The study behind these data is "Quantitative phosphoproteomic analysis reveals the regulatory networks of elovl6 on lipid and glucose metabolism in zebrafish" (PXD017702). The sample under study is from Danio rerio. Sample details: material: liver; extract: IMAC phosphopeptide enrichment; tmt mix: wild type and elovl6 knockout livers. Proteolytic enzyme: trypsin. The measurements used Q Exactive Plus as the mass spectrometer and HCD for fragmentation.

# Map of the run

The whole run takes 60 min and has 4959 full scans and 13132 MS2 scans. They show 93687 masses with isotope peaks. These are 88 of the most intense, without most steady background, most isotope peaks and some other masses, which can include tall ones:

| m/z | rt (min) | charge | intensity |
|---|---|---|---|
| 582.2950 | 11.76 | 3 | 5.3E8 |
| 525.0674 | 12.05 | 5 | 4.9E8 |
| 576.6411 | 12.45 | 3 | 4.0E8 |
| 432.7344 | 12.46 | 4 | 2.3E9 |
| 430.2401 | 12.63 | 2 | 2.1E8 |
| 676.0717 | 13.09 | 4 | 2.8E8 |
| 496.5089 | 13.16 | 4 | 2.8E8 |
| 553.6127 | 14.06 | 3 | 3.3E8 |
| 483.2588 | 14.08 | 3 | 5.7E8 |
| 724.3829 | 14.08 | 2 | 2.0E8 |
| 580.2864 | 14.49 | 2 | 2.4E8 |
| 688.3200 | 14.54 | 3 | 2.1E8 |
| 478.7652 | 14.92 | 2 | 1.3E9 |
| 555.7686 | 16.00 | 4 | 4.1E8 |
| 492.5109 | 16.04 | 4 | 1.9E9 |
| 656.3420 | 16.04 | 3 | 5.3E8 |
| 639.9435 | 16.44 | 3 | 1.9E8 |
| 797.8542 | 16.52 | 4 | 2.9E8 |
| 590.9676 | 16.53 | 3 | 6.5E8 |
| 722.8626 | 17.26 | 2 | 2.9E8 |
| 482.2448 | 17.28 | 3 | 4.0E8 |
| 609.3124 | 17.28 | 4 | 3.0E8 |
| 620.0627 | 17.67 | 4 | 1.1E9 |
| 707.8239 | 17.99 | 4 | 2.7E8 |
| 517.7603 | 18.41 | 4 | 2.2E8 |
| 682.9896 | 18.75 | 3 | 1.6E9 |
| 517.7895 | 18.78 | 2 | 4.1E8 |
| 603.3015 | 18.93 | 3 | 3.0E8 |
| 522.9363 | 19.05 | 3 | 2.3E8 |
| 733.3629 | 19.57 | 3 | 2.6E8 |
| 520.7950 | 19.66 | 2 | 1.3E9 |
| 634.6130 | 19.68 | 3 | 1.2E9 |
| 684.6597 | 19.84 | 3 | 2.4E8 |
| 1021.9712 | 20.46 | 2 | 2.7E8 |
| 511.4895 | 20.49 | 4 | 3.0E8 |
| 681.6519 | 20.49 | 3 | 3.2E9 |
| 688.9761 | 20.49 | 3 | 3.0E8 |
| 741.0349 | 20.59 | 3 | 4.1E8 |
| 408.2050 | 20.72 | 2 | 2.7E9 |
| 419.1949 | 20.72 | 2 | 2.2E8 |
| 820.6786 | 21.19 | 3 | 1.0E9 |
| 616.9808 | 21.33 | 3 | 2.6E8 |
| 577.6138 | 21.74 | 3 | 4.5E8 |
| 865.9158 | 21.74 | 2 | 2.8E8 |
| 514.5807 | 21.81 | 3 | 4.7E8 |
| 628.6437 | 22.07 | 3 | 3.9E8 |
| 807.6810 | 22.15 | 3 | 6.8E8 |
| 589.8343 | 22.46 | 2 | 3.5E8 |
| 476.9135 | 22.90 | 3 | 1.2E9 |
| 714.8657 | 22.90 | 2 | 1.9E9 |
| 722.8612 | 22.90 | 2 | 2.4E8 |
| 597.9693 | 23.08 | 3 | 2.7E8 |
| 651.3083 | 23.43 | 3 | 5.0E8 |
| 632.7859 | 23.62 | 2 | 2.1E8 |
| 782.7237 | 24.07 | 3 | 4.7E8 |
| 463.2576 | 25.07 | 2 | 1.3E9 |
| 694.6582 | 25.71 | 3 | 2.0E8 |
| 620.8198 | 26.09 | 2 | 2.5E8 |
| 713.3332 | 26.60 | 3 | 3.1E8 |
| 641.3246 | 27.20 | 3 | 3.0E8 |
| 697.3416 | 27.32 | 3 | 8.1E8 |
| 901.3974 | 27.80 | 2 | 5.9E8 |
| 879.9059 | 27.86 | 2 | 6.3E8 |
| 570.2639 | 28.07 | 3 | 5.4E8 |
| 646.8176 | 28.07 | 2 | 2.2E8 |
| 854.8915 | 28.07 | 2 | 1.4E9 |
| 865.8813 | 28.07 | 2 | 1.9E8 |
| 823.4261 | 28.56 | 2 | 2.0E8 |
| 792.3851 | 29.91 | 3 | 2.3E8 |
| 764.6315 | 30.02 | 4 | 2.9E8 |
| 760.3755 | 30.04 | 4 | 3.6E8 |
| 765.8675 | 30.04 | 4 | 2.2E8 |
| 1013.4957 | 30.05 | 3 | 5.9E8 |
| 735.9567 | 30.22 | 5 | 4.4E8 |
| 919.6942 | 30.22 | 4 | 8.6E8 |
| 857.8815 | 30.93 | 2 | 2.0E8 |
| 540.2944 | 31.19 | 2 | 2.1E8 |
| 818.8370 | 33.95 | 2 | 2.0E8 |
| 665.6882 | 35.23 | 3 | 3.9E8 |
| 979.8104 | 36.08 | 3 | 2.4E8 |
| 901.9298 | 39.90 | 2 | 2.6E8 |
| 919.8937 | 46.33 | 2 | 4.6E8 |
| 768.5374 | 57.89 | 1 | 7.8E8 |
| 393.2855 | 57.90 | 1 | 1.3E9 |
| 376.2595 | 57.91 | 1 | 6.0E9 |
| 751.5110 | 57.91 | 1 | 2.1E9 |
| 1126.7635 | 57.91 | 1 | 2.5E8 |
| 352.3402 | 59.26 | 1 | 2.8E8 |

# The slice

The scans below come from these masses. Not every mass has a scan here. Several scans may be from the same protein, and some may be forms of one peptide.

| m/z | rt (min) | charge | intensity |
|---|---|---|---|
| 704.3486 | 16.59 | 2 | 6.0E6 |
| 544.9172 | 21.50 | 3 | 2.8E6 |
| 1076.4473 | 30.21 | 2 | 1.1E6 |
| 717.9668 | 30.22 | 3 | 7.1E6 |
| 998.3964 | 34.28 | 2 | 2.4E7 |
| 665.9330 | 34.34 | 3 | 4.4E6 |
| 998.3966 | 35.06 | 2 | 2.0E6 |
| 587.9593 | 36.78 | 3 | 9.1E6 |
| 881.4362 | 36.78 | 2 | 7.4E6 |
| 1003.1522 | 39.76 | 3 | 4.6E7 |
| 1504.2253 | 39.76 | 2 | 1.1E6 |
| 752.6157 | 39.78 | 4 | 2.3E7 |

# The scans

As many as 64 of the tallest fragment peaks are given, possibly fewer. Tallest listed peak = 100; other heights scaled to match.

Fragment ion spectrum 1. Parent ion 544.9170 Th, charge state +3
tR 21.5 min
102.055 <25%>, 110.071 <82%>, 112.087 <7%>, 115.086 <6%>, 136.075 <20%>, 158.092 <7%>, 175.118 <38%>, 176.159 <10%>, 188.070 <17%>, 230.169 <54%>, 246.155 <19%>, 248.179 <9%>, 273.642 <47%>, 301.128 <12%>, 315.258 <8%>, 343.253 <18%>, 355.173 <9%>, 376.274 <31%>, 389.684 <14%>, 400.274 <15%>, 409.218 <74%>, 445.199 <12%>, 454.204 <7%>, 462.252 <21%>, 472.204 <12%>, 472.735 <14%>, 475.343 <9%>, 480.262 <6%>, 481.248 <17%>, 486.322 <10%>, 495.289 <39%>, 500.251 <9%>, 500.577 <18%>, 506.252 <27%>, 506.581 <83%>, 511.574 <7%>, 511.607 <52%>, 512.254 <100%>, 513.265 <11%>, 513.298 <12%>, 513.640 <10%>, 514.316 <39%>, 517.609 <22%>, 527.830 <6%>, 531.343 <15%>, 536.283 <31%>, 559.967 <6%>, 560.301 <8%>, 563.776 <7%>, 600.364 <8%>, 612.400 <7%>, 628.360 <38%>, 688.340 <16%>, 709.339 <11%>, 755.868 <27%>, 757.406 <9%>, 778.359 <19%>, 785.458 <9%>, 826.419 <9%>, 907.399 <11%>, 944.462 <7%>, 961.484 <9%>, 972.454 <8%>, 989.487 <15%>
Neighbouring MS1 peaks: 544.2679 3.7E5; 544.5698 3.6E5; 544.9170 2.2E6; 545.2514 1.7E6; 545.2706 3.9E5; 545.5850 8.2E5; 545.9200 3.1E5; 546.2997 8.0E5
Proposed sequence: [TMT6plex]-IGNNES[Phospho]YHYAR (99%)
Peak labels:
102.055 <25%> "Imm-E", 110.071 <82%> "Imm-H", 112.087 <7%> "Imm-R-NH3", 115.086 <6%> "?", 136.075 <20%> "Imm-Y", 158.092 <7%> "y(1)-NH3", 175.118 <38%> "y(1)", 176.159 <10%> "?", 188.070 <17%> "?", 230.169 <54%> "cleaved tag", 246.155 <19%> "y(2)", 248.179 <9%> "?", 273.642 <47%> "y(4)^2+", 301.128 <12%> "int YH", 315.258 <8%> "a(1)", 343.253 <18%> "b(1)", 355.173 <9%> "y(5)^2+", 376.274 <31%> "?", 389.684 <14%> "y(6)-H3PO4^2+", 400.274 <15%> "b(2)", 409.218 <74%> "y(3)", 445.199 <12%> "?", 454.204 <7%> "y(7)-H3PO4^2+", 462.252 <21%> "?", 472.204 <12%> "?", 472.735 <14%> "?", 475.343 <9%> "?", 480.262 <6%> "?", 481.248 <17%> "?", 486.322 <10%> "a(3)", 495.289 <39%> "?", 500.251 <9%> "?", 500.577 <18%> "?", 506.252 <27%> "?", 506.581 <83%> "?", 511.574 <7%> "?", 511.607 <52%> "?", 512.254 <100%> "precursor-H3PO4^3+", 513.265 <11%> "?", 513.298 <12%> "?", 513.640 <10%> "?", 514.316 <39%> "b(3)", 517.609 <22%> "?", 527.830 <6%> "?", 531.343 <15%> "?", 536.283 <31%> "?", 559.967 <6%> "?", 560.301 <8%> "?", 563.776 <7%> "b(8)-H3PO4^2+", 600.364 <8%> "a(4)", 612.400 <7%> "?", 628.360 <38%> "b(4)", 688.340 <16%> "?", 709.339 <11%> "y(5)", 755.868 <27%> "?", 757.406 <9%> "b(5)", 778.359 <19%> "y(6)-H3PO4", 785.458 <9%> "?", 826.419 <9%> "b(6)-H3PO4", 907.399 <11%> "y(7)-H3PO4", 944.462 <7%> "?", 961.484 <9%> "?", 972.454 <8%> "?", 989.487 <15%> "b(7)-H3PO4"

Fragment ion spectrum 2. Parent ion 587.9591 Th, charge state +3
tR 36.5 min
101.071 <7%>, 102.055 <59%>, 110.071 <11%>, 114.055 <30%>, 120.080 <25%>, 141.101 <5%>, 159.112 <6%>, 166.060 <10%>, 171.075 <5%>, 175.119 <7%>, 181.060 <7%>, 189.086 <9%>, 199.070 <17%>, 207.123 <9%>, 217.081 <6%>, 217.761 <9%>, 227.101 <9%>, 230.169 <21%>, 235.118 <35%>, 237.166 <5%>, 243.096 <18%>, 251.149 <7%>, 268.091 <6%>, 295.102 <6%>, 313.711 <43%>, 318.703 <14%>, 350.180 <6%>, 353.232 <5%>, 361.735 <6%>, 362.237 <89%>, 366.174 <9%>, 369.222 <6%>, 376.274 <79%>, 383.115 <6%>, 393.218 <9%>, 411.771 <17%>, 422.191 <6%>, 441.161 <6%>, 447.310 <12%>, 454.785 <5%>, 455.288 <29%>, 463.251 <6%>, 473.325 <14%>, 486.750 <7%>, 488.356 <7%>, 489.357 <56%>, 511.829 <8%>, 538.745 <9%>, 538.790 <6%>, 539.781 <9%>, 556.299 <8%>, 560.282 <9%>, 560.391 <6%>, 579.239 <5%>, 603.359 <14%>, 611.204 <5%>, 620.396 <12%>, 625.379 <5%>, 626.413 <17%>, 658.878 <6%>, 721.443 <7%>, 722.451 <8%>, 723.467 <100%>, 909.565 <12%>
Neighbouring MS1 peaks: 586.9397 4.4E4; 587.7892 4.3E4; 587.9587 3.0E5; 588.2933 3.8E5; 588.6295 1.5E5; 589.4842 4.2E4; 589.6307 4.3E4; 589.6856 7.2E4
Proposed sequence: [Acetyl]-AESES[Phospho]NISVPHLK[TMT6plex] (90%) / [Acetyl]-AES[Phospho]ESNISVPHLK[TMT6plex] (5%)
Localization is not certain.
Peak labels, taking the likeliest candidate:
101.071 <7%> "?", 102.055 <59%> "Imm-E", 110.071 <11%> "Imm-H", 114.055 <30%> "b(1)", 120.080 <25%> "?", 141.101 <5%> "?", 159.112 <6%> "?", 166.060 <10%> "?", 171.075 <5%> "?", 175.119 <7%> "?", 181.060 <7%> "?", 189.086 <9%> "int ES-CO", 199.070 <17%> "int ES-H2O", 207.123 <9%> "int PH-CO", 217.081 <6%> "int ES", 217.761 <9%> "?", 227.101 <9%> "?", 230.169 <21%> "cleaved tag", 235.118 <35%> "int PH", 237.166 <5%> "?", 243.096 <18%> "b(2)", 251.149 <7%> "int HL", 268.091 <6%> "?", 295.102 <6%> "?", 313.711 <43%> "y(3)^2+", 318.703 <14%> "?", 350.180 <6%> "?", 353.232 <5%> "?", 361.735 <6%> "?", 362.237 <89%> "y(4)^2+", 366.174 <9%> "?", 369.222 <6%> "?", 376.274 <79%> "y(1)", 383.115 <6%> "?", 393.218 <9%> "?", 411.771 <17%> "y(5)^2+", 422.191 <6%> "?", 441.161 <6%> "b(4)-H2O", 447.310 <12%> "?", 454.785 <5%> "?", 455.288 <29%> "y(6)^2+", 463.251 <6%> "?", 473.325 <14%> "?", 486.750 <7%> "?", 488.356 <7%> "?", 489.357 <56%> "y(2)", 511.829 <8%> "y(7)^2+", 538.745 <9%> "?", 538.790 <6%> "?", 539.781 <9%> "?", 556.299 <8%> "?", 560.282 <9%> "?", 560.391 <6%> "?", 579.239 <5%> "?", 603.359 <14%> "y(9)-H3PO4^2+", 611.204 <5%> "?", 620.396 <12%> "?", 625.379 <5%> "?", 626.413 <17%> "y(3)", 658.878 <6%> "?", 721.443 <7%> "?", 722.451 <8%> "?", 723.467 <100%> "y(4)", 909.565 <12%> "y(6)"

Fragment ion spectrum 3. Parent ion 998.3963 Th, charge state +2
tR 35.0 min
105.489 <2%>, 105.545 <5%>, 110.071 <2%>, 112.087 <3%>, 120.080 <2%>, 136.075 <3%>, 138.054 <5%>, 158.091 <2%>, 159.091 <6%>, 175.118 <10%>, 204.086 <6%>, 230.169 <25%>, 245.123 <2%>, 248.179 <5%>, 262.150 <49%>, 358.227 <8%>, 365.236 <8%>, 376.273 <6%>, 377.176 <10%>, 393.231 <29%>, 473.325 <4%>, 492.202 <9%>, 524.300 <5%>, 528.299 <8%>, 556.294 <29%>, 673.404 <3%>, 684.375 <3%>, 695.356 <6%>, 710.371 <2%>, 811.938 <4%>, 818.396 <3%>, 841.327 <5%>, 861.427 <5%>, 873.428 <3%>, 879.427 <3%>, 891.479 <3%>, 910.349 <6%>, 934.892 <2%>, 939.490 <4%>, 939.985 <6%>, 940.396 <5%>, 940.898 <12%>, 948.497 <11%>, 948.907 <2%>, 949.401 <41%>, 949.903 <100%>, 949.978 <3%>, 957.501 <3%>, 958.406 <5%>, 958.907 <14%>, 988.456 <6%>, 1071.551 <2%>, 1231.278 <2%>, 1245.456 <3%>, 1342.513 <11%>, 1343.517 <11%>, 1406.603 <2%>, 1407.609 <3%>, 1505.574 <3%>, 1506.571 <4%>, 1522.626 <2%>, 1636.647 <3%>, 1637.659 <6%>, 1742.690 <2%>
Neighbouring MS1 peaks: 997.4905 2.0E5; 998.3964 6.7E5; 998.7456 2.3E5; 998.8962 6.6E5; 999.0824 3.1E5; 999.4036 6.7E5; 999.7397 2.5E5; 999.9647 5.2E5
Proposed sequence: [TMT6plex]-YYPGYDS[Phospho]SFDDDSR (95%)
Peak labels:
105.489 <2%> "?", 105.545 <5%> "?", 110.071 <2%> "?", 112.087 <3%> "Imm-R-NH3", 120.080 <2%> "Imm-F", 136.075 <3%> "Imm-Y", 138.054 <5%> "?", 158.091 <2%> "y(1)-NH3", 159.091 <6%> "?", 175.118 <10%> "y(1)", 204.086 <6%> "?", 230.169 <25%> "cleaved tag", 245.123 <2%> "y(2)-NH3", 248.179 <5%> "?", 262.150 <49%> "y(2)", 358.227 <8%> "?", 365.236 <8%> "a(1)", 376.273 <6%> "?", 377.176 <10%> "y(3)", 393.231 <29%> "b(1)", 473.325 <4%> "?", 492.202 <9%> "y(4)", 524.300 <5%> "?", 528.299 <8%> "a(2)", 556.294 <29%> "b(2)", 673.404 <3%> "?", 684.375 <3%> "?", 695.356 <6%> "?", 710.371 <2%> "b(4)", 811.938 <4%> "?", 818.396 <3%> "?", 841.327 <5%> "y(7)", 861.427 <5%> "?", 873.428 <3%> "b(5)", 879.427 <3%> "?", 891.479 <3%> "?", 910.349 <6%> "y(8)-H3PO4", 934.892 <2%> "?", 939.490 <4%> "?", 939.985 <6%> "?", 940.396 <5%> "?", 940.898 <12%> "?", 948.497 <11%> "?", 948.907 <2%> "?", 949.401 <41%> "precursor-H3PO4^2+", 949.903 <100%> "?", 949.978 <3%> "?", 957.501 <3%> "?", 958.406 <5%> "?", 958.907 <14%> "?", 988.456 <6%> "b(6)", 1071.551 <2%> "?", 1231.278 <2%> "?", 1245.456 <3%> "y(11)-H3PO4", 1342.513 <11%> "y(12)-H3PO4", 1343.517 <11%> "y(12)-H3PO4 13C", 1406.603 <2%> "b(10)-H3PO4", 1407.609 <3%> "b(10)-H3PO4 13C", 1505.574 <3%> "y(13)-H3PO4", 1506.571 <4%> "y(13)-H3PO4 13C", 1522.626 <2%> "?", 1636.647 <3%> "b(12)-H3PO4", 1637.659 <6%> "?", 1742.690 <2%> "?"

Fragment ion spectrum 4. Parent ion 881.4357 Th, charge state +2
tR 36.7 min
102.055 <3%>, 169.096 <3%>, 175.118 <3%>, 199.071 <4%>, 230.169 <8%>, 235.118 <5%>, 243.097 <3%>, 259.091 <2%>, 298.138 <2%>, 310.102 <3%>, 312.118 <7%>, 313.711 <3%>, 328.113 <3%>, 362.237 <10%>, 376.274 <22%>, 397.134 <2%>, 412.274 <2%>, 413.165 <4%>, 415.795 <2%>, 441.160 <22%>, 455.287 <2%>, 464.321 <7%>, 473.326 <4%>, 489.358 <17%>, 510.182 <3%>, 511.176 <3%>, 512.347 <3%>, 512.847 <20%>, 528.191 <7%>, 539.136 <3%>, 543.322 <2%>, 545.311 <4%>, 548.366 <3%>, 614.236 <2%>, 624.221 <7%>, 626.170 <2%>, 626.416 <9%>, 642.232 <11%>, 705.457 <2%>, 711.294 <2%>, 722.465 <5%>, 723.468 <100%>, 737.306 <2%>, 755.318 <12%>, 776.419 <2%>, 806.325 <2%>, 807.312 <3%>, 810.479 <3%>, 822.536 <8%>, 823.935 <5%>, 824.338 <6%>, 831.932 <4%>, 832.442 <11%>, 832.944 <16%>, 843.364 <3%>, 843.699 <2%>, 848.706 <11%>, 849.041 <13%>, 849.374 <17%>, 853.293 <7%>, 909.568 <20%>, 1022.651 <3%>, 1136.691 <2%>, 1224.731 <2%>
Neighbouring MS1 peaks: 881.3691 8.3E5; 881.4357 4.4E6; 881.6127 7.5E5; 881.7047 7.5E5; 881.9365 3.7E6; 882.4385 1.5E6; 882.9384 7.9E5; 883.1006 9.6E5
The same neutral mass as scan 2, at another charge and at about the same time. A modification may sit on another residue here, which would move the fragments between the two sites. Recurring here: scan 2's b(2), y(1), y(2), y(3), y(4), y(6) and y(6)^2+.
Proposed sequence: [Acetyl]-AES[Phospho]ESNISVPHLK[TMT6plex] (95%)
Peak labels:
102.055 <3%> "Imm-E", 169.096 <3%> "?", 175.118 <3%> "?", 199.071 <4%> "?", 230.169 <8%> "cleaved tag", 235.118 <5%> "int PH", 243.097 <3%> "b(2)", 259.091 <2%> "?", 298.138 <2%> "?", 310.102 <3%> "?", 312.118 <7%> "b(3)-H3PO4", 313.711 <3%> "?", 328.113 <3%> "?", 362.237 <10%> "?", 376.274 <22%> "y(1)", 397.134 <2%> "?", 412.274 <2%> "?", 413.165 <4%> "?", 415.795 <2%> "?", 441.160 <22%> "b(4)-H3PO4", 455.287 <2%> "y(6)^2+", 464.321 <7%> "?", 473.326 <4%> "?", 489.358 <17%> "y(2)", 510.182 <3%> "?", 511.176 <3%> "?", 512.347 <3%> "?", 512.847 <20%> "?", 528.191 <7%> "b(5)-H3PO4", 539.136 <3%> "b(4)", 543.322 <2%> "?", 545.311 <4%> "?", 548.366 <3%> "?", 614.236 <2%> "?", 624.221 <7%> "?", 626.170 <2%> "b(5)", 626.416 <9%> "y(3)", 642.232 <11%> "b(6)-H3PO4", 705.457 <2%> "y(4)-H2O", 711.294 <2%> "?", 722.465 <5%> "?", 723.468 <100%> "y(4)", 737.306 <2%> "?", 755.318 <12%> "b(7)-H3PO4", 776.419 <2%> "?", 806.325 <2%> "?", 807.312 <3%> "?", 810.479 <3%> "?", 822.536 <8%> "y(5)", 823.935 <5%> "?", 824.338 <6%> "?", 831.932 <4%> "?", 832.442 <11%> "precursor-H3PO4^2+", 832.944 <16%> "precursor-H3PO4^2+ 13C", 843.364 <3%> "?", 843.699 <2%> "?", 848.706 <11%> "?", 849.041 <13%> "?", 849.374 <17%> "?", 853.293 <7%> "b(7)", 909.568 <20%> "y(6)", 1022.651 <3%> "y(7)", 1136.691 <2%> "y(8)", 1224.731 <2%> "?"

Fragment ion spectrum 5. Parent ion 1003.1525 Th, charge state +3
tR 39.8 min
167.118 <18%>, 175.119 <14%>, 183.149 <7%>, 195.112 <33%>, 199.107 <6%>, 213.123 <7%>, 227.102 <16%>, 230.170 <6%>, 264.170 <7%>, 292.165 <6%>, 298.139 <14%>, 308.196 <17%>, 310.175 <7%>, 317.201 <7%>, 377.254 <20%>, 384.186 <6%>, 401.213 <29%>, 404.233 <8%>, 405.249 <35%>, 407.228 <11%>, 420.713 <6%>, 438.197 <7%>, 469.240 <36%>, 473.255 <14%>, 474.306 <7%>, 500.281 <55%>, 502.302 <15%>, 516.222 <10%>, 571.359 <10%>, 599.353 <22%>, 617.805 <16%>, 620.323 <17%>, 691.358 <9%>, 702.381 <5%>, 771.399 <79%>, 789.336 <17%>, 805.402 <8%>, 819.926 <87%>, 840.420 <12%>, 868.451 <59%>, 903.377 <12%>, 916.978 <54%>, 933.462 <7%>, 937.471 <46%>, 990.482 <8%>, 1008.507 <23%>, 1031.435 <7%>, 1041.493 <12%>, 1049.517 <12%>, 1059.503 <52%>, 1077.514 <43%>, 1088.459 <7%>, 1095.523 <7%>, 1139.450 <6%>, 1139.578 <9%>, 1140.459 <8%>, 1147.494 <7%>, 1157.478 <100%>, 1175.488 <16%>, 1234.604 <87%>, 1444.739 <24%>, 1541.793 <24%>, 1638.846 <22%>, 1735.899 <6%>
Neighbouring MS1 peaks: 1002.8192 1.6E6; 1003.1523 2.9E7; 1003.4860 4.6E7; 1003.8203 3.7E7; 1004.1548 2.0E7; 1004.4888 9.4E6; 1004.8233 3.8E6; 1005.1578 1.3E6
Proposed sequence: [TMT6plex]-SSS[Phospho]FANQGSPPPPPIPEAPPQDVPER (95%)
Peak labels:
167.118 <18%> "int PP-CO", 175.119 <14%> "y(1)", 183.149 <7%> "?", 195.112 <33%> "int PP", 199.107 <6%> "int PE-CO", 213.123 <7%> "?", 227.102 <16%> "int PE", 230.170 <6%> "cleaved tag", 264.170 <7%> "?", 292.165 <6%> "int PPP", 298.139 <14%> "int PEA", 308.196 <17%> "int PPI", 310.175 <7%> "?", 317.201 <7%> "b(1)", 377.254 <20%> "?", 384.186 <6%> "y(3)-NH3", 401.213 <29%> "y(3)", 404.233 <8%> "b(2)", 405.249 <35%> "int PPPI", 407.228 <11%> "?", 420.713 <6%> "y(7)^2+", 438.197 <7%> "int PPQD", 469.240 <36%> "y(8)^2+", 473.255 <14%> "b(3)-H3PO4", 474.306 <7%> "?", 500.281 <55%> "y(4)", 502.302 <15%> "int PPPPI", 516.222 <10%> "?", 571.359 <10%> "?", 599.353 <22%> "int PPPPPI", 617.805 <16%> "y(11)^2+", 620.323 <17%> "b(4)-H3PO4", 691.358 <9%> "b(5)-H3PO4", 702.381 <5%> "?", 771.399 <79%> "y(14)^2+", 789.336 <17%> "b(5)", 805.402 <8%> "b(6)-H3PO4", 819.926 <87%> "y(15)^2+", 840.420 <12%> "y(7)", 868.451 <59%> "y(16)^2+", 903.377 <12%> "b(6)", 916.978 <54%> "y(17)^2+", 933.462 <7%> "b(7)-H3PO4", 937.471 <46%> "y(8)", 990.482 <8%> "b(8)-H3PO4", 1008.507 <23%> "y(9)", 1031.435 <7%> "b(7)", 1041.493 <12%> "?", 1049.517 <12%> "?", 1059.503 <52%> "?", 1077.514 <43%> "b(9)-H3PO4", 1088.459 <7%> "b(8)", 1095.523 <7%> "?", 1139.450 <6%> "?", 1139.578 <9%> "?", 1140.459 <8%> "?", 1147.494 <7%> "a(9)", 1157.478 <100%> "b(9)-H2O", 1175.488 <16%> "b(9)", 1234.604 <87%> "y(11)", 1444.739 <24%> "y(13)", 1541.793 <24%> "y(14)", 1638.846 <22%> "y(15)", 1735.899 <6%> "y(16)"

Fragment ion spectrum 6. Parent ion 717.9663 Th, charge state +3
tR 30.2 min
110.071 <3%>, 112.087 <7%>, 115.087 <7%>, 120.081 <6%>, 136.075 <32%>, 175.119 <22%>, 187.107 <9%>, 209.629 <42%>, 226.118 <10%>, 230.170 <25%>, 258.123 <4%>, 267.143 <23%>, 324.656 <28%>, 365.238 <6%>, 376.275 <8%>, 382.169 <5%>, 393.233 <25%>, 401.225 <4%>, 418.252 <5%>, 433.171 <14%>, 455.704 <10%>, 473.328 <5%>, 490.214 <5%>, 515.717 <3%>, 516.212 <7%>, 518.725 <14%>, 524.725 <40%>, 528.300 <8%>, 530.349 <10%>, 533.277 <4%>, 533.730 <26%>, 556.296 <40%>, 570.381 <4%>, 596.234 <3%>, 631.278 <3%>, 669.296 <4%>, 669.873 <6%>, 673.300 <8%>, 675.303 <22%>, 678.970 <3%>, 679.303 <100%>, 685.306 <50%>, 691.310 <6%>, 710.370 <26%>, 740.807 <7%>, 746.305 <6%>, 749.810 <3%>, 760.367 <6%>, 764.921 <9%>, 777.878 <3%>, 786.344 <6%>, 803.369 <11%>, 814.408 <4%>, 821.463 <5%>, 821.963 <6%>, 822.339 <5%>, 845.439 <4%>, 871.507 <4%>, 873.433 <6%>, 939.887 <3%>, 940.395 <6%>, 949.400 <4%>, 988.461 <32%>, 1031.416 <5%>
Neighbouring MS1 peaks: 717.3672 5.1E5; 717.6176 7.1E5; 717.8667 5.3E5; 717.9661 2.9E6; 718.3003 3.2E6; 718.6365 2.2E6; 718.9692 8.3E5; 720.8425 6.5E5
Compared with scan 3, this peptide measures about 156.10 Da heavier. Shared peaks include that scan's b(1), b(2), b(4), b(5), b(6) and y(1). Moved by the same mass: that scan's y(2) to 418.252 (y(3) here), y(3) to 533.277 (y(4) here).
Proposed sequence: [TMT6plex]-YYPGYDSS[Phospho]FDDDSRR (90%) / [TMT6plex]-YYPGYDS[Phospho]SFDDDSRR (10%)
Localization is not certain.
Peak labels, taking the likeliest candidate:
110.071 <3%> "?", 112.087 <7%> "Imm-R-NH3", 115.087 <7%> "?", 120.081 <6%> "Imm-F", 136.075 <32%> "Imm-Y", 175.119 <22%> "y(1)", 187.107 <9%> "?", 209.629 <42%> "y(3)^2+", 226.118 <10%> "?", 230.170 <25%> "cleaved tag", 258.123 <4%> "?", 267.143 <23%> "y(4)^2+", 324.656 <28%> "y(5)^2+", 365.238 <6%> "a(1)", 376.275 <8%> "?", 382.169 <5%> "y(6)^2+", 393.233 <25%> "b(1)", 401.225 <4%> "y(3)-NH3", 418.252 <5%> "y(3)", 433.171 <14%> "int PGYD", 455.704 <10%> "y(7)^2+", 473.328 <5%> "?", 490.214 <5%> "y(8)-H3PO4^2+", 515.717 <3%> "?", 516.212 <7%> "?", 518.725 <14%> "?", 524.725 <40%> "?", 528.300 <8%> "a(2)", 530.349 <10%> "?", 533.277 <4%> "y(4)", 533.730 <26%> "y(9)-H3PO4^2+", 556.296 <40%> "b(2)", 570.381 <4%> "?", 596.234 <3%> "?", 631.278 <3%> "y(5)-NH3", 669.296 <4%> "?", 669.873 <6%> "?", 673.300 <8%> "?", 675.303 <22%> "?", 678.970 <3%> "?", 679.303 <100%> "?", 685.306 <50%> "precursor-H3PO4^3+", 691.310 <6%> "?", 710.370 <26%> "b(4)", 740.807 <7%> "?", 746.305 <6%> "y(6)-NH3", 749.810 <3%> "y(13)-H3PO4^2+", 760.367 <6%> "?", 764.921 <9%> "?", 777.878 <3%> "?", 786.344 <6%> "?", 803.369 <11%> "?", 814.408 <4%> "?", 821.463 <5%> "?", 821.963 <6%> "?", 822.339 <5%> "?", 845.439 <4%> "a(5)", 871.507 <4%> "?", 873.433 <6%> "b(5)", 939.887 <3%> "?", 940.395 <6%> "b(14)-H3PO4^2+", 949.400 <4%> "?", 988.461 <32%> "b(6)", 1031.416 <5%> "?"

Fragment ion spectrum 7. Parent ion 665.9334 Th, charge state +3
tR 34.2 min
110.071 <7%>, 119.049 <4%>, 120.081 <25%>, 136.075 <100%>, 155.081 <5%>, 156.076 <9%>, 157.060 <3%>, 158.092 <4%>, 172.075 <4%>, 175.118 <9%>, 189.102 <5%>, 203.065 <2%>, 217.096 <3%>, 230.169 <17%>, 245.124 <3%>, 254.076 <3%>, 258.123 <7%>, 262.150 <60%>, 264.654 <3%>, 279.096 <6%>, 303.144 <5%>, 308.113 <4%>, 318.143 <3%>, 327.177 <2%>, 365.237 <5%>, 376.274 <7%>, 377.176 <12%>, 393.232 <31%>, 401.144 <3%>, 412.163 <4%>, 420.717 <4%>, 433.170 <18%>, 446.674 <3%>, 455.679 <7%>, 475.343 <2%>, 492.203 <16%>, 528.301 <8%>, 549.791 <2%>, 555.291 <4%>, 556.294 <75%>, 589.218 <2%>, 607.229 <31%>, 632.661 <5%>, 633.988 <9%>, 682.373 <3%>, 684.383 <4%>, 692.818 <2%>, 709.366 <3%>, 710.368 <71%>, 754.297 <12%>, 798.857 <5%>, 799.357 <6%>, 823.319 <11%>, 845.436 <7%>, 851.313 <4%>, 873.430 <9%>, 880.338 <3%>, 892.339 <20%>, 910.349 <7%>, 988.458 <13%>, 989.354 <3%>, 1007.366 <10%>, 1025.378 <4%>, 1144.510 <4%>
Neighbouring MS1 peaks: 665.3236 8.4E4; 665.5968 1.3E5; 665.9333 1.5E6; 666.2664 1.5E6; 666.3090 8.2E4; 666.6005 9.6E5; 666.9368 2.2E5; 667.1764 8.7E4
Same neutral mass as scan 3, at another charge. A modification may sit on another residue here, which would move the fragments between the two sites. Shared peaks include scan 3's b(2), b(4), b(5), b(6), y(1), y(2), y(3) and y(4).
Proposed sequence: [TMT6plex]-YYPGYDSS[Phospho]FDDDSR (95%)
Peak labels:
110.071 <7%> "?", 119.049 <4%> "?", 120.081 <25%> "Imm-F", 136.075 <100%> "Imm-Y", 155.081 <5%> "int PG", 156.076 <9%> "?", 157.060 <3%> "?", 158.092 <4%> "y(1)-NH3", 172.075 <4%> "?", 175.118 <9%> "y(1)", 189.102 <5%> "?", 203.065 <2%> "int DS", 217.096 <3%> "?", 230.169 <17%> "cleaved tag", 245.124 <3%> "y(2)-NH3", 254.076 <3%> "?", 258.123 <7%> "?", 262.150 <60%> "y(2)", 264.654 <3%> "?", 279.096 <6%> "int YD", 303.144 <5%> "?", 308.113 <4%> "?", 318.143 <3%> "int YPG", 327.177 <2%> "?", 365.237 <5%> "a(1)", 376.274 <7%> "?", 377.176 <12%> "y(3)", 393.232 <31%> "b(1)", 401.144 <3%> "?", 412.163 <4%> "y(7)-H3PO4^2+", 420.717 <4%> "?", 433.170 <18%> "int PGYD", 446.674 <3%> "?", 455.679 <7%> "y(8)-H3PO4^2+", 475.343 <2%> "?", 492.203 <16%> "y(4)", 528.301 <8%> "a(2)", 549.791 <2%> "?", 555.291 <4%> "?", 556.294 <75%> "b(2)", 589.218 <2%> "y(5)-H2O", 607.229 <31%> "y(5)", 632.661 <5%> "?", 633.988 <9%> "?", 682.373 <3%> "a(4)", 684.383 <4%> "?", 692.818 <2%> "?", 709.366 <3%> "?", 710.368 <71%> "b(4)", 754.297 <12%> "y(6)", 798.857 <5%> "?", 799.357 <6%> "?", 823.319 <11%> "y(7)-H3PO4", 845.436 <7%> "a(5)", 851.313 <4%> "?", 873.430 <9%> "b(5)", 880.338 <3%> "?", 892.339 <20%> "?", 910.349 <7%> "y(8)-H3PO4", 988.458 <13%> "b(6)", 989.354 <3%> "?", 1007.366 <10%> "?", 1025.378 <4%> "y(9)-H3PO4", 1144.510 <4%> "b(8)-H3PO4"

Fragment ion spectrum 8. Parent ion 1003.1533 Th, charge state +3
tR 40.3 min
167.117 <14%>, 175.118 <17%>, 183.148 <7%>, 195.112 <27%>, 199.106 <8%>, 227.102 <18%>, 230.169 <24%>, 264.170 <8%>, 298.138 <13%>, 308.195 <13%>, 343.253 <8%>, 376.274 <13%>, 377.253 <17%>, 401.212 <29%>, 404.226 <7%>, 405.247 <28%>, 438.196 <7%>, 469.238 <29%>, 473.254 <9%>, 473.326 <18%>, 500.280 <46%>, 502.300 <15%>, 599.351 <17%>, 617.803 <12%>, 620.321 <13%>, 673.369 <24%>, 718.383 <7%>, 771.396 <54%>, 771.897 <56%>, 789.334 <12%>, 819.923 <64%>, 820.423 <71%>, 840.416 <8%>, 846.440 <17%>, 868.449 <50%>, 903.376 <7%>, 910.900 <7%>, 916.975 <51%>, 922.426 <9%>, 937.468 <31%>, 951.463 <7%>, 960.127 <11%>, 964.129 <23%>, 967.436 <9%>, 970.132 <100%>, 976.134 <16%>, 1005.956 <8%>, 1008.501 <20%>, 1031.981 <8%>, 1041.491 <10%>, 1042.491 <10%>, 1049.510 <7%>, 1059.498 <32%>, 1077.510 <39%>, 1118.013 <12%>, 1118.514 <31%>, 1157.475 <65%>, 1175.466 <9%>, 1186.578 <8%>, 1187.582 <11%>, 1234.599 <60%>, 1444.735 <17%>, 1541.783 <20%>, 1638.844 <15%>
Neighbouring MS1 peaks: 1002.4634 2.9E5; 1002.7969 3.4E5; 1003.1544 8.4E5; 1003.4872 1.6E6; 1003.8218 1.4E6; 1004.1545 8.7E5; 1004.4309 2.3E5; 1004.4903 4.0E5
Same precursor as scan 5. The peaks in common include scan 5's y(11)^2+, y(13), y(14), y(14)^2+, y(15), y(15)^2+, y(16)^2+ and y(17)^2+.
Proposed sequence: [TMT6plex]-SSS[Phospho]FANQGSPPPPPIPEAPPQDVPER (80%) / [TMT6plex]-S[Phospho]SSFANQGSPPPPPIPEAPPQDVPER (10%) / [TMT6plex]-SS[Phospho]SFANQGSPPPPPIPEAPPQDVPER (10%)
Localization is not certain.
Peak labels, taking the likeliest candidate:
167.117 <14%> "int PP-CO", 175.118 <17%> "y(1)", 183.148 <7%> "?", 195.112 <27%> "int PP", 199.106 <8%> "int PE-CO", 227.102 <18%> "int PE", 230.169 <24%> "cleaved tag", 264.170 <8%> "?", 298.138 <13%> "int PEA", 308.195 <13%> "int PPI", 343.253 <8%> "?", 376.274 <13%> "?", 377.253 <17%> "?", 401.212 <29%> "y(3)", 404.226 <7%> "?", 405.247 <28%> "int PPPI", 438.196 <7%> "int PPQD", 469.238 <29%> "y(8)^2+", 473.254 <9%> "b(3)-H3PO4", 473.326 <18%> "?", 500.280 <46%> "y(4)", 502.300 <15%> "int PPPPI", 599.351 <17%> "int PPPPPI", 617.803 <12%> "y(11)^2+", 620.321 <13%> "b(4)-H3PO4", 673.369 <24%> "?", 718.383 <7%> "?", 771.396 <54%> "y(14)^2+", 771.897 <56%> "y(14)^2+ 13C", 789.334 <12%> "b(5)", 819.923 <64%> "y(15)^2+", 820.423 <71%> "y(15)^2+ 13C", 840.416 <8%> "y(7)", 846.440 <17%> "?", 868.449 <50%> "y(16)^2+", 903.376 <7%> "b(6)", 910.900 <7%> "?", 916.975 <51%> "y(17)^2+", 922.426 <9%> "?", 937.468 <31%> "y(8)", 951.463 <7%> "?", 960.127 <11%> "?", 964.129 <23%> "?", 967.436 <9%> "?", 970.132 <100%> "?", 976.134 <16%> "?", 1005.956 <8%> "?", 1008.501 <20%> "y(9)", 1031.981 <8%> "?", 1041.491 <10%> "?", 1042.491 <10%> "?", 1049.510 <7%> "?", 1059.498 <32%> "?", 1077.510 <39%> "b(9)-H3PO4", 1118.013 <12%> "?", 1118.514 <31%> "?", 1157.475 <65%> "b(9)-H2O", 1175.466 <9%> "?", 1186.578 <8%> "?", 1187.582 <11%> "?", 1234.599 <60%> "y(11)", 1444.735 <17%> "y(13)", 1541.783 <20%> "y(14)", 1638.844 <15%> "y(15)"

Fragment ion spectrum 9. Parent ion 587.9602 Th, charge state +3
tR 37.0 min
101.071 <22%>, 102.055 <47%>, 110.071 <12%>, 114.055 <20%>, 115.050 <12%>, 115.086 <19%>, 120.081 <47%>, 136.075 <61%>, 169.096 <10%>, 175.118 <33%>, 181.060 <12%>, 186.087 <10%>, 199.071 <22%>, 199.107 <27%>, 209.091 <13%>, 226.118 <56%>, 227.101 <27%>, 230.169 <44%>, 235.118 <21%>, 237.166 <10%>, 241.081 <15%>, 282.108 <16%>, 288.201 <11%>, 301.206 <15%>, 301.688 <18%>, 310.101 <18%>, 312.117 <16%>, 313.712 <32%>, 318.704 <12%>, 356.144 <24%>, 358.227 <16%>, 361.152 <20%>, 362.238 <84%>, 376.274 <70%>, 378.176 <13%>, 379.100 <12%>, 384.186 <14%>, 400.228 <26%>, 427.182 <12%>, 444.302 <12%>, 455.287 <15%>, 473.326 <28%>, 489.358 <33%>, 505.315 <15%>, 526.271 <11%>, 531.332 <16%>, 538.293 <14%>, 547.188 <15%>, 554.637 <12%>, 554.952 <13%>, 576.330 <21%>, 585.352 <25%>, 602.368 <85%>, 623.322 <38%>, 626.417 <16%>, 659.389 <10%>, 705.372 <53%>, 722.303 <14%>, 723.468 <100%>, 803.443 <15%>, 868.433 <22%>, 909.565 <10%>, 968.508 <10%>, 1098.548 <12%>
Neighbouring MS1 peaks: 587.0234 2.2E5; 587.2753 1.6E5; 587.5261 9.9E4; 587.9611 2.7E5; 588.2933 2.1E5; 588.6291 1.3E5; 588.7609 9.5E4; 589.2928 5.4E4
The same neutral mass as scan 4, in a different charge state and at about the same time. The peaks in common include scan 4's y(1), y(2), y(3), y(4), y(6) and y(6)^2+.
Proposed sequence: [Acetyl]-AES[Phospho]ESNISVPHLK[TMT6plex] (75%) / [Acetyl]-AESES[Phospho]NISVPHLK[TMT6plex] (20%)
Localization is not certain.
Peak labels, taking the likeliest candidate:
101.071 <22%> "?", 102.055 <47%> "Imm-E", 110.071 <12%> "Imm-H", 114.055 <20%> "b(1)", 115.050 <12%> "?", 115.086 <19%> "?", 120.081 <47%> "?", 136.075 <61%> "?", 169.096 <10%> "?", 175.118 <33%> "?", 181.060 <12%> "?", 186.087 <10%> "?", 199.071 <22%> "?", 199.107 <27%> "?", 209.091 <13%> "?", 226.118 <56%> "?", 227.101 <27%> "?", 230.169 <44%> "cleaved tag", 235.118 <21%> "?", 237.166 <10%> "?", 241.081 <15%> "?", 282.108 <16%> "?", 288.201 <11%> "?", 301.206 <15%> "?", 301.688 <18%> "?", 310.101 <18%> "?", 312.117 <16%> "b(3)-H3PO4", 313.712 <32%> "y(3)^2+", 318.704 <12%> "?", 356.144 <24%> "?", 358.227 <16%> "?", 361.152 <20%> "?", 362.238 <84%> "y(4)^2+", 376.274 <70%> "y(1)", 378.176 <13%> "?", 379.100 <12%> "?", 384.186 <14%> "?", 400.228 <26%> "?", 427.182 <12%> "?", 444.302 <12%> "?", 455.287 <15%> "y(6)^2+", 473.326 <28%> "?", 489.358 <33%> "y(2)", 505.315 <15%> "?", 526.271 <11%> "?", 531.332 <16%> "?", 538.293 <14%> "?", 547.188 <15%> "?", 554.637 <12%> "?", 554.952 <13%> "?", 576.330 <21%> "?", 585.352 <25%> "?", 602.368 <85%> "?", 623.322 <38%> "?", 626.417 <16%> "y(3)", 659.389 <10%> "?", 705.372 <53%> "?", 722.303 <14%> "?", 723.468 <100%> "y(4)", 803.443 <15%> "?", 868.433 <22%> "?", 909.565 <10%> "y(6)", 968.508 <10%> "?", 1098.548 <12%> "?"

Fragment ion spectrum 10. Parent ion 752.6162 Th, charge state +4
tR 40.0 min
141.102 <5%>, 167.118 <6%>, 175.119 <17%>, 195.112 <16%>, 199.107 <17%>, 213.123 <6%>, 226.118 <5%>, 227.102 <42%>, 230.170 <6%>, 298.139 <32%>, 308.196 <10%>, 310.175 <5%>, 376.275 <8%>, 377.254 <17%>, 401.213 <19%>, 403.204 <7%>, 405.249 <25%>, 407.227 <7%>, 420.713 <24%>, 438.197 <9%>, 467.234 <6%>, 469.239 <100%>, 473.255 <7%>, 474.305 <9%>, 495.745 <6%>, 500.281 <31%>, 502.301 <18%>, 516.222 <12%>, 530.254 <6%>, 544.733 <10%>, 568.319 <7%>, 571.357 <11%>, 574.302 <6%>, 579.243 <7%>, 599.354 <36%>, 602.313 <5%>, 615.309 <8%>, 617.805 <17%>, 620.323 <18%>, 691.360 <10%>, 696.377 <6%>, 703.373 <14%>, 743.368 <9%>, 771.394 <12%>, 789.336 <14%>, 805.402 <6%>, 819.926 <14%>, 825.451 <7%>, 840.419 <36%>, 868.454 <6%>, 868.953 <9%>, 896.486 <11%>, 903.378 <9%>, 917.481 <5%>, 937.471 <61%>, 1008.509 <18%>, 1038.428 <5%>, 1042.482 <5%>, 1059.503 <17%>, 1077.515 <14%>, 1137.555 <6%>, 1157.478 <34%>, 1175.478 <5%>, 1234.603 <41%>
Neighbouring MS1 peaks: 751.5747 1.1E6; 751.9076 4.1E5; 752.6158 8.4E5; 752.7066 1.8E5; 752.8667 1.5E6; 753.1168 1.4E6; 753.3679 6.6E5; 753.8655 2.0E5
Proposed sequence: [TMT6plex]-SSS[Phospho]FANQGSPPPPPIPEAPPQDVPER (40%) / [TMT6plex]-SS[Phospho]SFANQGSPPPPPIPEAPPQDVPER (40%) / [TMT6plex]-S[Phospho]SSFANQGSPPPPPIPEAPPQDVPER (20%)
Localization is not certain.
Peak labels, taking the likeliest candidate:
141.102 <5%> "?", 167.118 <6%> "int PP-CO", 175.119 <17%> "y(1)", 195.112 <16%> "int PP", 199.107 <17%> "int PE-CO", 213.123 <6%> "?", 226.118 <5%> "int PQ", 227.102 <42%> "int PE", 230.170 <6%> "cleaved tag", 298.139 <32%> "int PEA", 308.196 <10%> "int PPI", 310.175 <5%> "?", 376.275 <8%> "?", 377.254 <17%> "?", 401.213 <19%> "y(3)", 403.204 <7%> "?", 405.249 <25%> "int PPPI", 407.227 <7%> "?", 420.713 <24%> "y(7)^2+", 438.197 <9%> "int PPQD", 467.234 <6%> "?", 469.239 <100%> "y(8)^2+", 473.255 <7%> "b(3)-H3PO4", 474.305 <9%> "?", 495.745 <6%> "?", 500.281 <31%> "y(4)", 502.301 <18%> "int PPPPI", 516.222 <12%> "?", 530.254 <6%> "?", 544.733 <10%> "?", 568.319 <7%> "?", 571.357 <11%> "?", 574.302 <6%> "?", 579.243 <7%> "?", 599.354 <36%> "int PPPPPI", 602.313 <5%> "?", 615.309 <8%> "y(5)", 617.805 <17%> "y(11)^2+", 620.323 <18%> "b(4)-H3PO4", 691.360 <10%> "b(5)-H3PO4", 696.377 <6%> "?", 703.373 <14%> "?", 743.368 <9%> "y(6)", 771.394 <12%> "y(14)^2+", 789.336 <14%> "b(5)", 805.402 <6%> "b(6)-H3PO4", 819.926 <14%> "y(15)^2+", 825.451 <7%> "?", 840.419 <36%> "y(7)", 868.454 <6%> "y(16)^2+", 868.953 <9%> "y(16)^2+ 13C", 896.486 <11%> "?", 903.378 <9%> "b(6)", 917.481 <5%> "?", 937.471 <61%> "y(8)", 1008.509 <18%> "y(9)", 1038.428 <5%> "?", 1042.482 <5%> "?", 1059.503 <17%> "?", 1077.515 <14%> "b(9)-H3PO4", 1137.555 <6%> "y(10)", 1157.478 <34%> "b(9)-H2O", 1175.478 <5%> "?", 1234.603 <41%> "y(11)"

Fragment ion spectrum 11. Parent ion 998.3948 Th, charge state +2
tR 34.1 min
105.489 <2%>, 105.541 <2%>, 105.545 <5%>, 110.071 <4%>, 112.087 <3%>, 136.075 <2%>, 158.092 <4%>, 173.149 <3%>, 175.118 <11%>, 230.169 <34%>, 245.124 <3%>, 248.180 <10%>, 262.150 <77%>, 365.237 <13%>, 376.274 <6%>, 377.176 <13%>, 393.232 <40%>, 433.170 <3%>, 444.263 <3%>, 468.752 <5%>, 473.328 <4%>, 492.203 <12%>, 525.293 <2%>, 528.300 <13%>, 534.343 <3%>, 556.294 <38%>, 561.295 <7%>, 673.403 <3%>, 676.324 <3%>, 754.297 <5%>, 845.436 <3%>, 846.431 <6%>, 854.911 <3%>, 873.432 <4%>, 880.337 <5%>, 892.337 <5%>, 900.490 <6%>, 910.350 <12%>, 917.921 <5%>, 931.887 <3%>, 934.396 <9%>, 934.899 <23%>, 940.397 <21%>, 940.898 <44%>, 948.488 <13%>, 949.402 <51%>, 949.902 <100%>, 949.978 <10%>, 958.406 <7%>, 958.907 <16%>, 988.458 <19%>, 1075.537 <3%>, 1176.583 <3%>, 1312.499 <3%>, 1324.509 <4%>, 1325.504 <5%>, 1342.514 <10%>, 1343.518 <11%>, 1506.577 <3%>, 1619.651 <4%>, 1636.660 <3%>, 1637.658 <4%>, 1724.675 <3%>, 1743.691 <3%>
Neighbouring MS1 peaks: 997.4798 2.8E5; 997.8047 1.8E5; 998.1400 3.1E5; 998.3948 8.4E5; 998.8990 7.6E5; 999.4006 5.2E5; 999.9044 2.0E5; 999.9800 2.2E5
The same precursor as scan 3. A modification may sit on another residue here, which would move the fragments between the two sites. The peaks in common include that scan's b(1), b(2), b(5), b(6), y(1), y(2), y(3) and y(4).
Proposed sequence: [TMT6plex]-YYPGYDSS[Phospho]FDDDSR (50%) / [TMT6plex]-YYPGYDS[Phospho]SFDDDSR (45%)
Localization is not certain.
Peak labels, taking the likeliest candidate:
105.489 <2%> "?", 105.541 <2%> "?", 105.545 <5%> "?", 110.071 <4%> "?", 112.087 <3%> "Imm-R-NH3", 136.075 <2%> "Imm-Y", 158.092 <4%> "y(1)-NH3", 173.149 <3%> "?", 175.118 <11%> "y(1)", 230.169 <34%> "cleaved tag", 245.124 <3%> "y(2)-NH3", 248.180 <10%> "?", 262.150 <77%> "y(2)", 365.237 <13%> "a(1)", 376.274 <6%> "?", 377.176 <13%> "y(3)", 393.232 <40%> "b(1)", 433.170 <3%> "int PGYD", 444.263 <3%> "?", 468.752 <5%> "?", 473.328 <4%> "?", 492.203 <12%> "y(4)", 525.293 <2%> "?", 528.300 <13%> "a(2)", 534.343 <3%> "?", 556.294 <38%> "b(2)", 561.295 <7%> "?", 673.403 <3%> "?", 676.324 <3%> "?", 754.297 <5%> "y(6)", 845.436 <3%> "a(5)", 846.431 <6%> "?", 854.911 <3%> "?", 873.432 <4%> "b(5)", 880.337 <5%> "?", 892.337 <5%> "?", 900.490 <6%> "?", 910.350 <12%> "y(8)-H3PO4", 917.921 <5%> "?", 931.887 <3%> "?", 934.396 <9%> "?", 934.899 <23%> "?", 940.397 <21%> "?", 940.898 <44%> "?", 948.488 <13%> "?", 949.402 <51%> "precursor-H3PO4^2+", 949.902 <100%> "precursor-H3PO4^2+ 13C", 949.978 <10%> "?", 958.406 <7%> "?", 958.907 <16%> "?", 988.458 <19%> "b(6)", 1075.537 <3%> "?", 1176.583 <3%> "?", 1312.499 <3%> "?", 1324.509 <4%> "?", 1325.504 <5%> "?", 1342.514 <10%> "y(12)-H3PO4", 1343.518 <11%> "y(12)-H3PO4 13C", 1506.577 <3%> "?", 1619.651 <4%> "?", 1636.660 <3%> "b(12)-H3PO4", 1637.658 <4%> "b(12)-H3PO4 13C", 1724.675 <3%> "?", 1743.691 <3%> "?"

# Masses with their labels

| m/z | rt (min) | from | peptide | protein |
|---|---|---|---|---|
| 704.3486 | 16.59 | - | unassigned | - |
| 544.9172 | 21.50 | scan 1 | [TMT6plex]-IGNNES[Phospho]YHYAR | gbe1b |
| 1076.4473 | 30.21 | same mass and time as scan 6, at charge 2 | [TMT6plex]-YYPGYDSS[Phospho]FDDDSRR (site uncertain) | sec16a |
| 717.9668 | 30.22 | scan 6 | [TMT6plex]-YYPGYDSS[Phospho]FDDDSRR (site uncertain) | sec16a |
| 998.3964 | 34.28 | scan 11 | [TMT6plex]-YYPGYDSS[Phospho]FDDDSR (site uncertain) | sec16a |
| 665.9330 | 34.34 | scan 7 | [TMT6plex]-YYPGYDSS[Phospho]FDDDSR | sec16a |
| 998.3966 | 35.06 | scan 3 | [TMT6plex]-YYPGYDS[Phospho]SFDDDSR | sec16a |
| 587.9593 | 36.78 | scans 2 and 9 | [Acetyl]-AESES[Phospho]NISVPHLK[TMT6plex] (site uncertain) | gbe1b |
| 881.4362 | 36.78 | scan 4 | [Acetyl]-AES[Phospho]ESNISVPHLK[TMT6plex] | gbe1b |
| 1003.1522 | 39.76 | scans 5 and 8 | [TMT6plex]-SSS[Phospho]FANQGSPPPPPIPEAPPQDVPER | sec16a |
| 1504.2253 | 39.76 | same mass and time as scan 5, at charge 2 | [TMT6plex]-SSS[Phospho]FANQGSPPPPPIPEAPPQDVPER | sec16a |
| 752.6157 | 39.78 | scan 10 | [TMT6plex]-SSS[Phospho]FANQGSPPPPPIPEAPPQDVPER (site uncertain) | sec16a |

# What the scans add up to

- Scans 1, 2, 4 and 9: 2 peptides of 1,4-alpha-glucan branching enzyme (gbe1b, A0AB32T5K7). These scans cover residues 2-14 and 539-549 of its 689 residues.
- Scans 3, 5, 6, 7, 8, 10 and 11: 3 peptides of Protein transport protein sec16 (sec16a, A0A8M3B225). These scans cover residues 1117-1131 and 1899-1924 of its 2183 residues.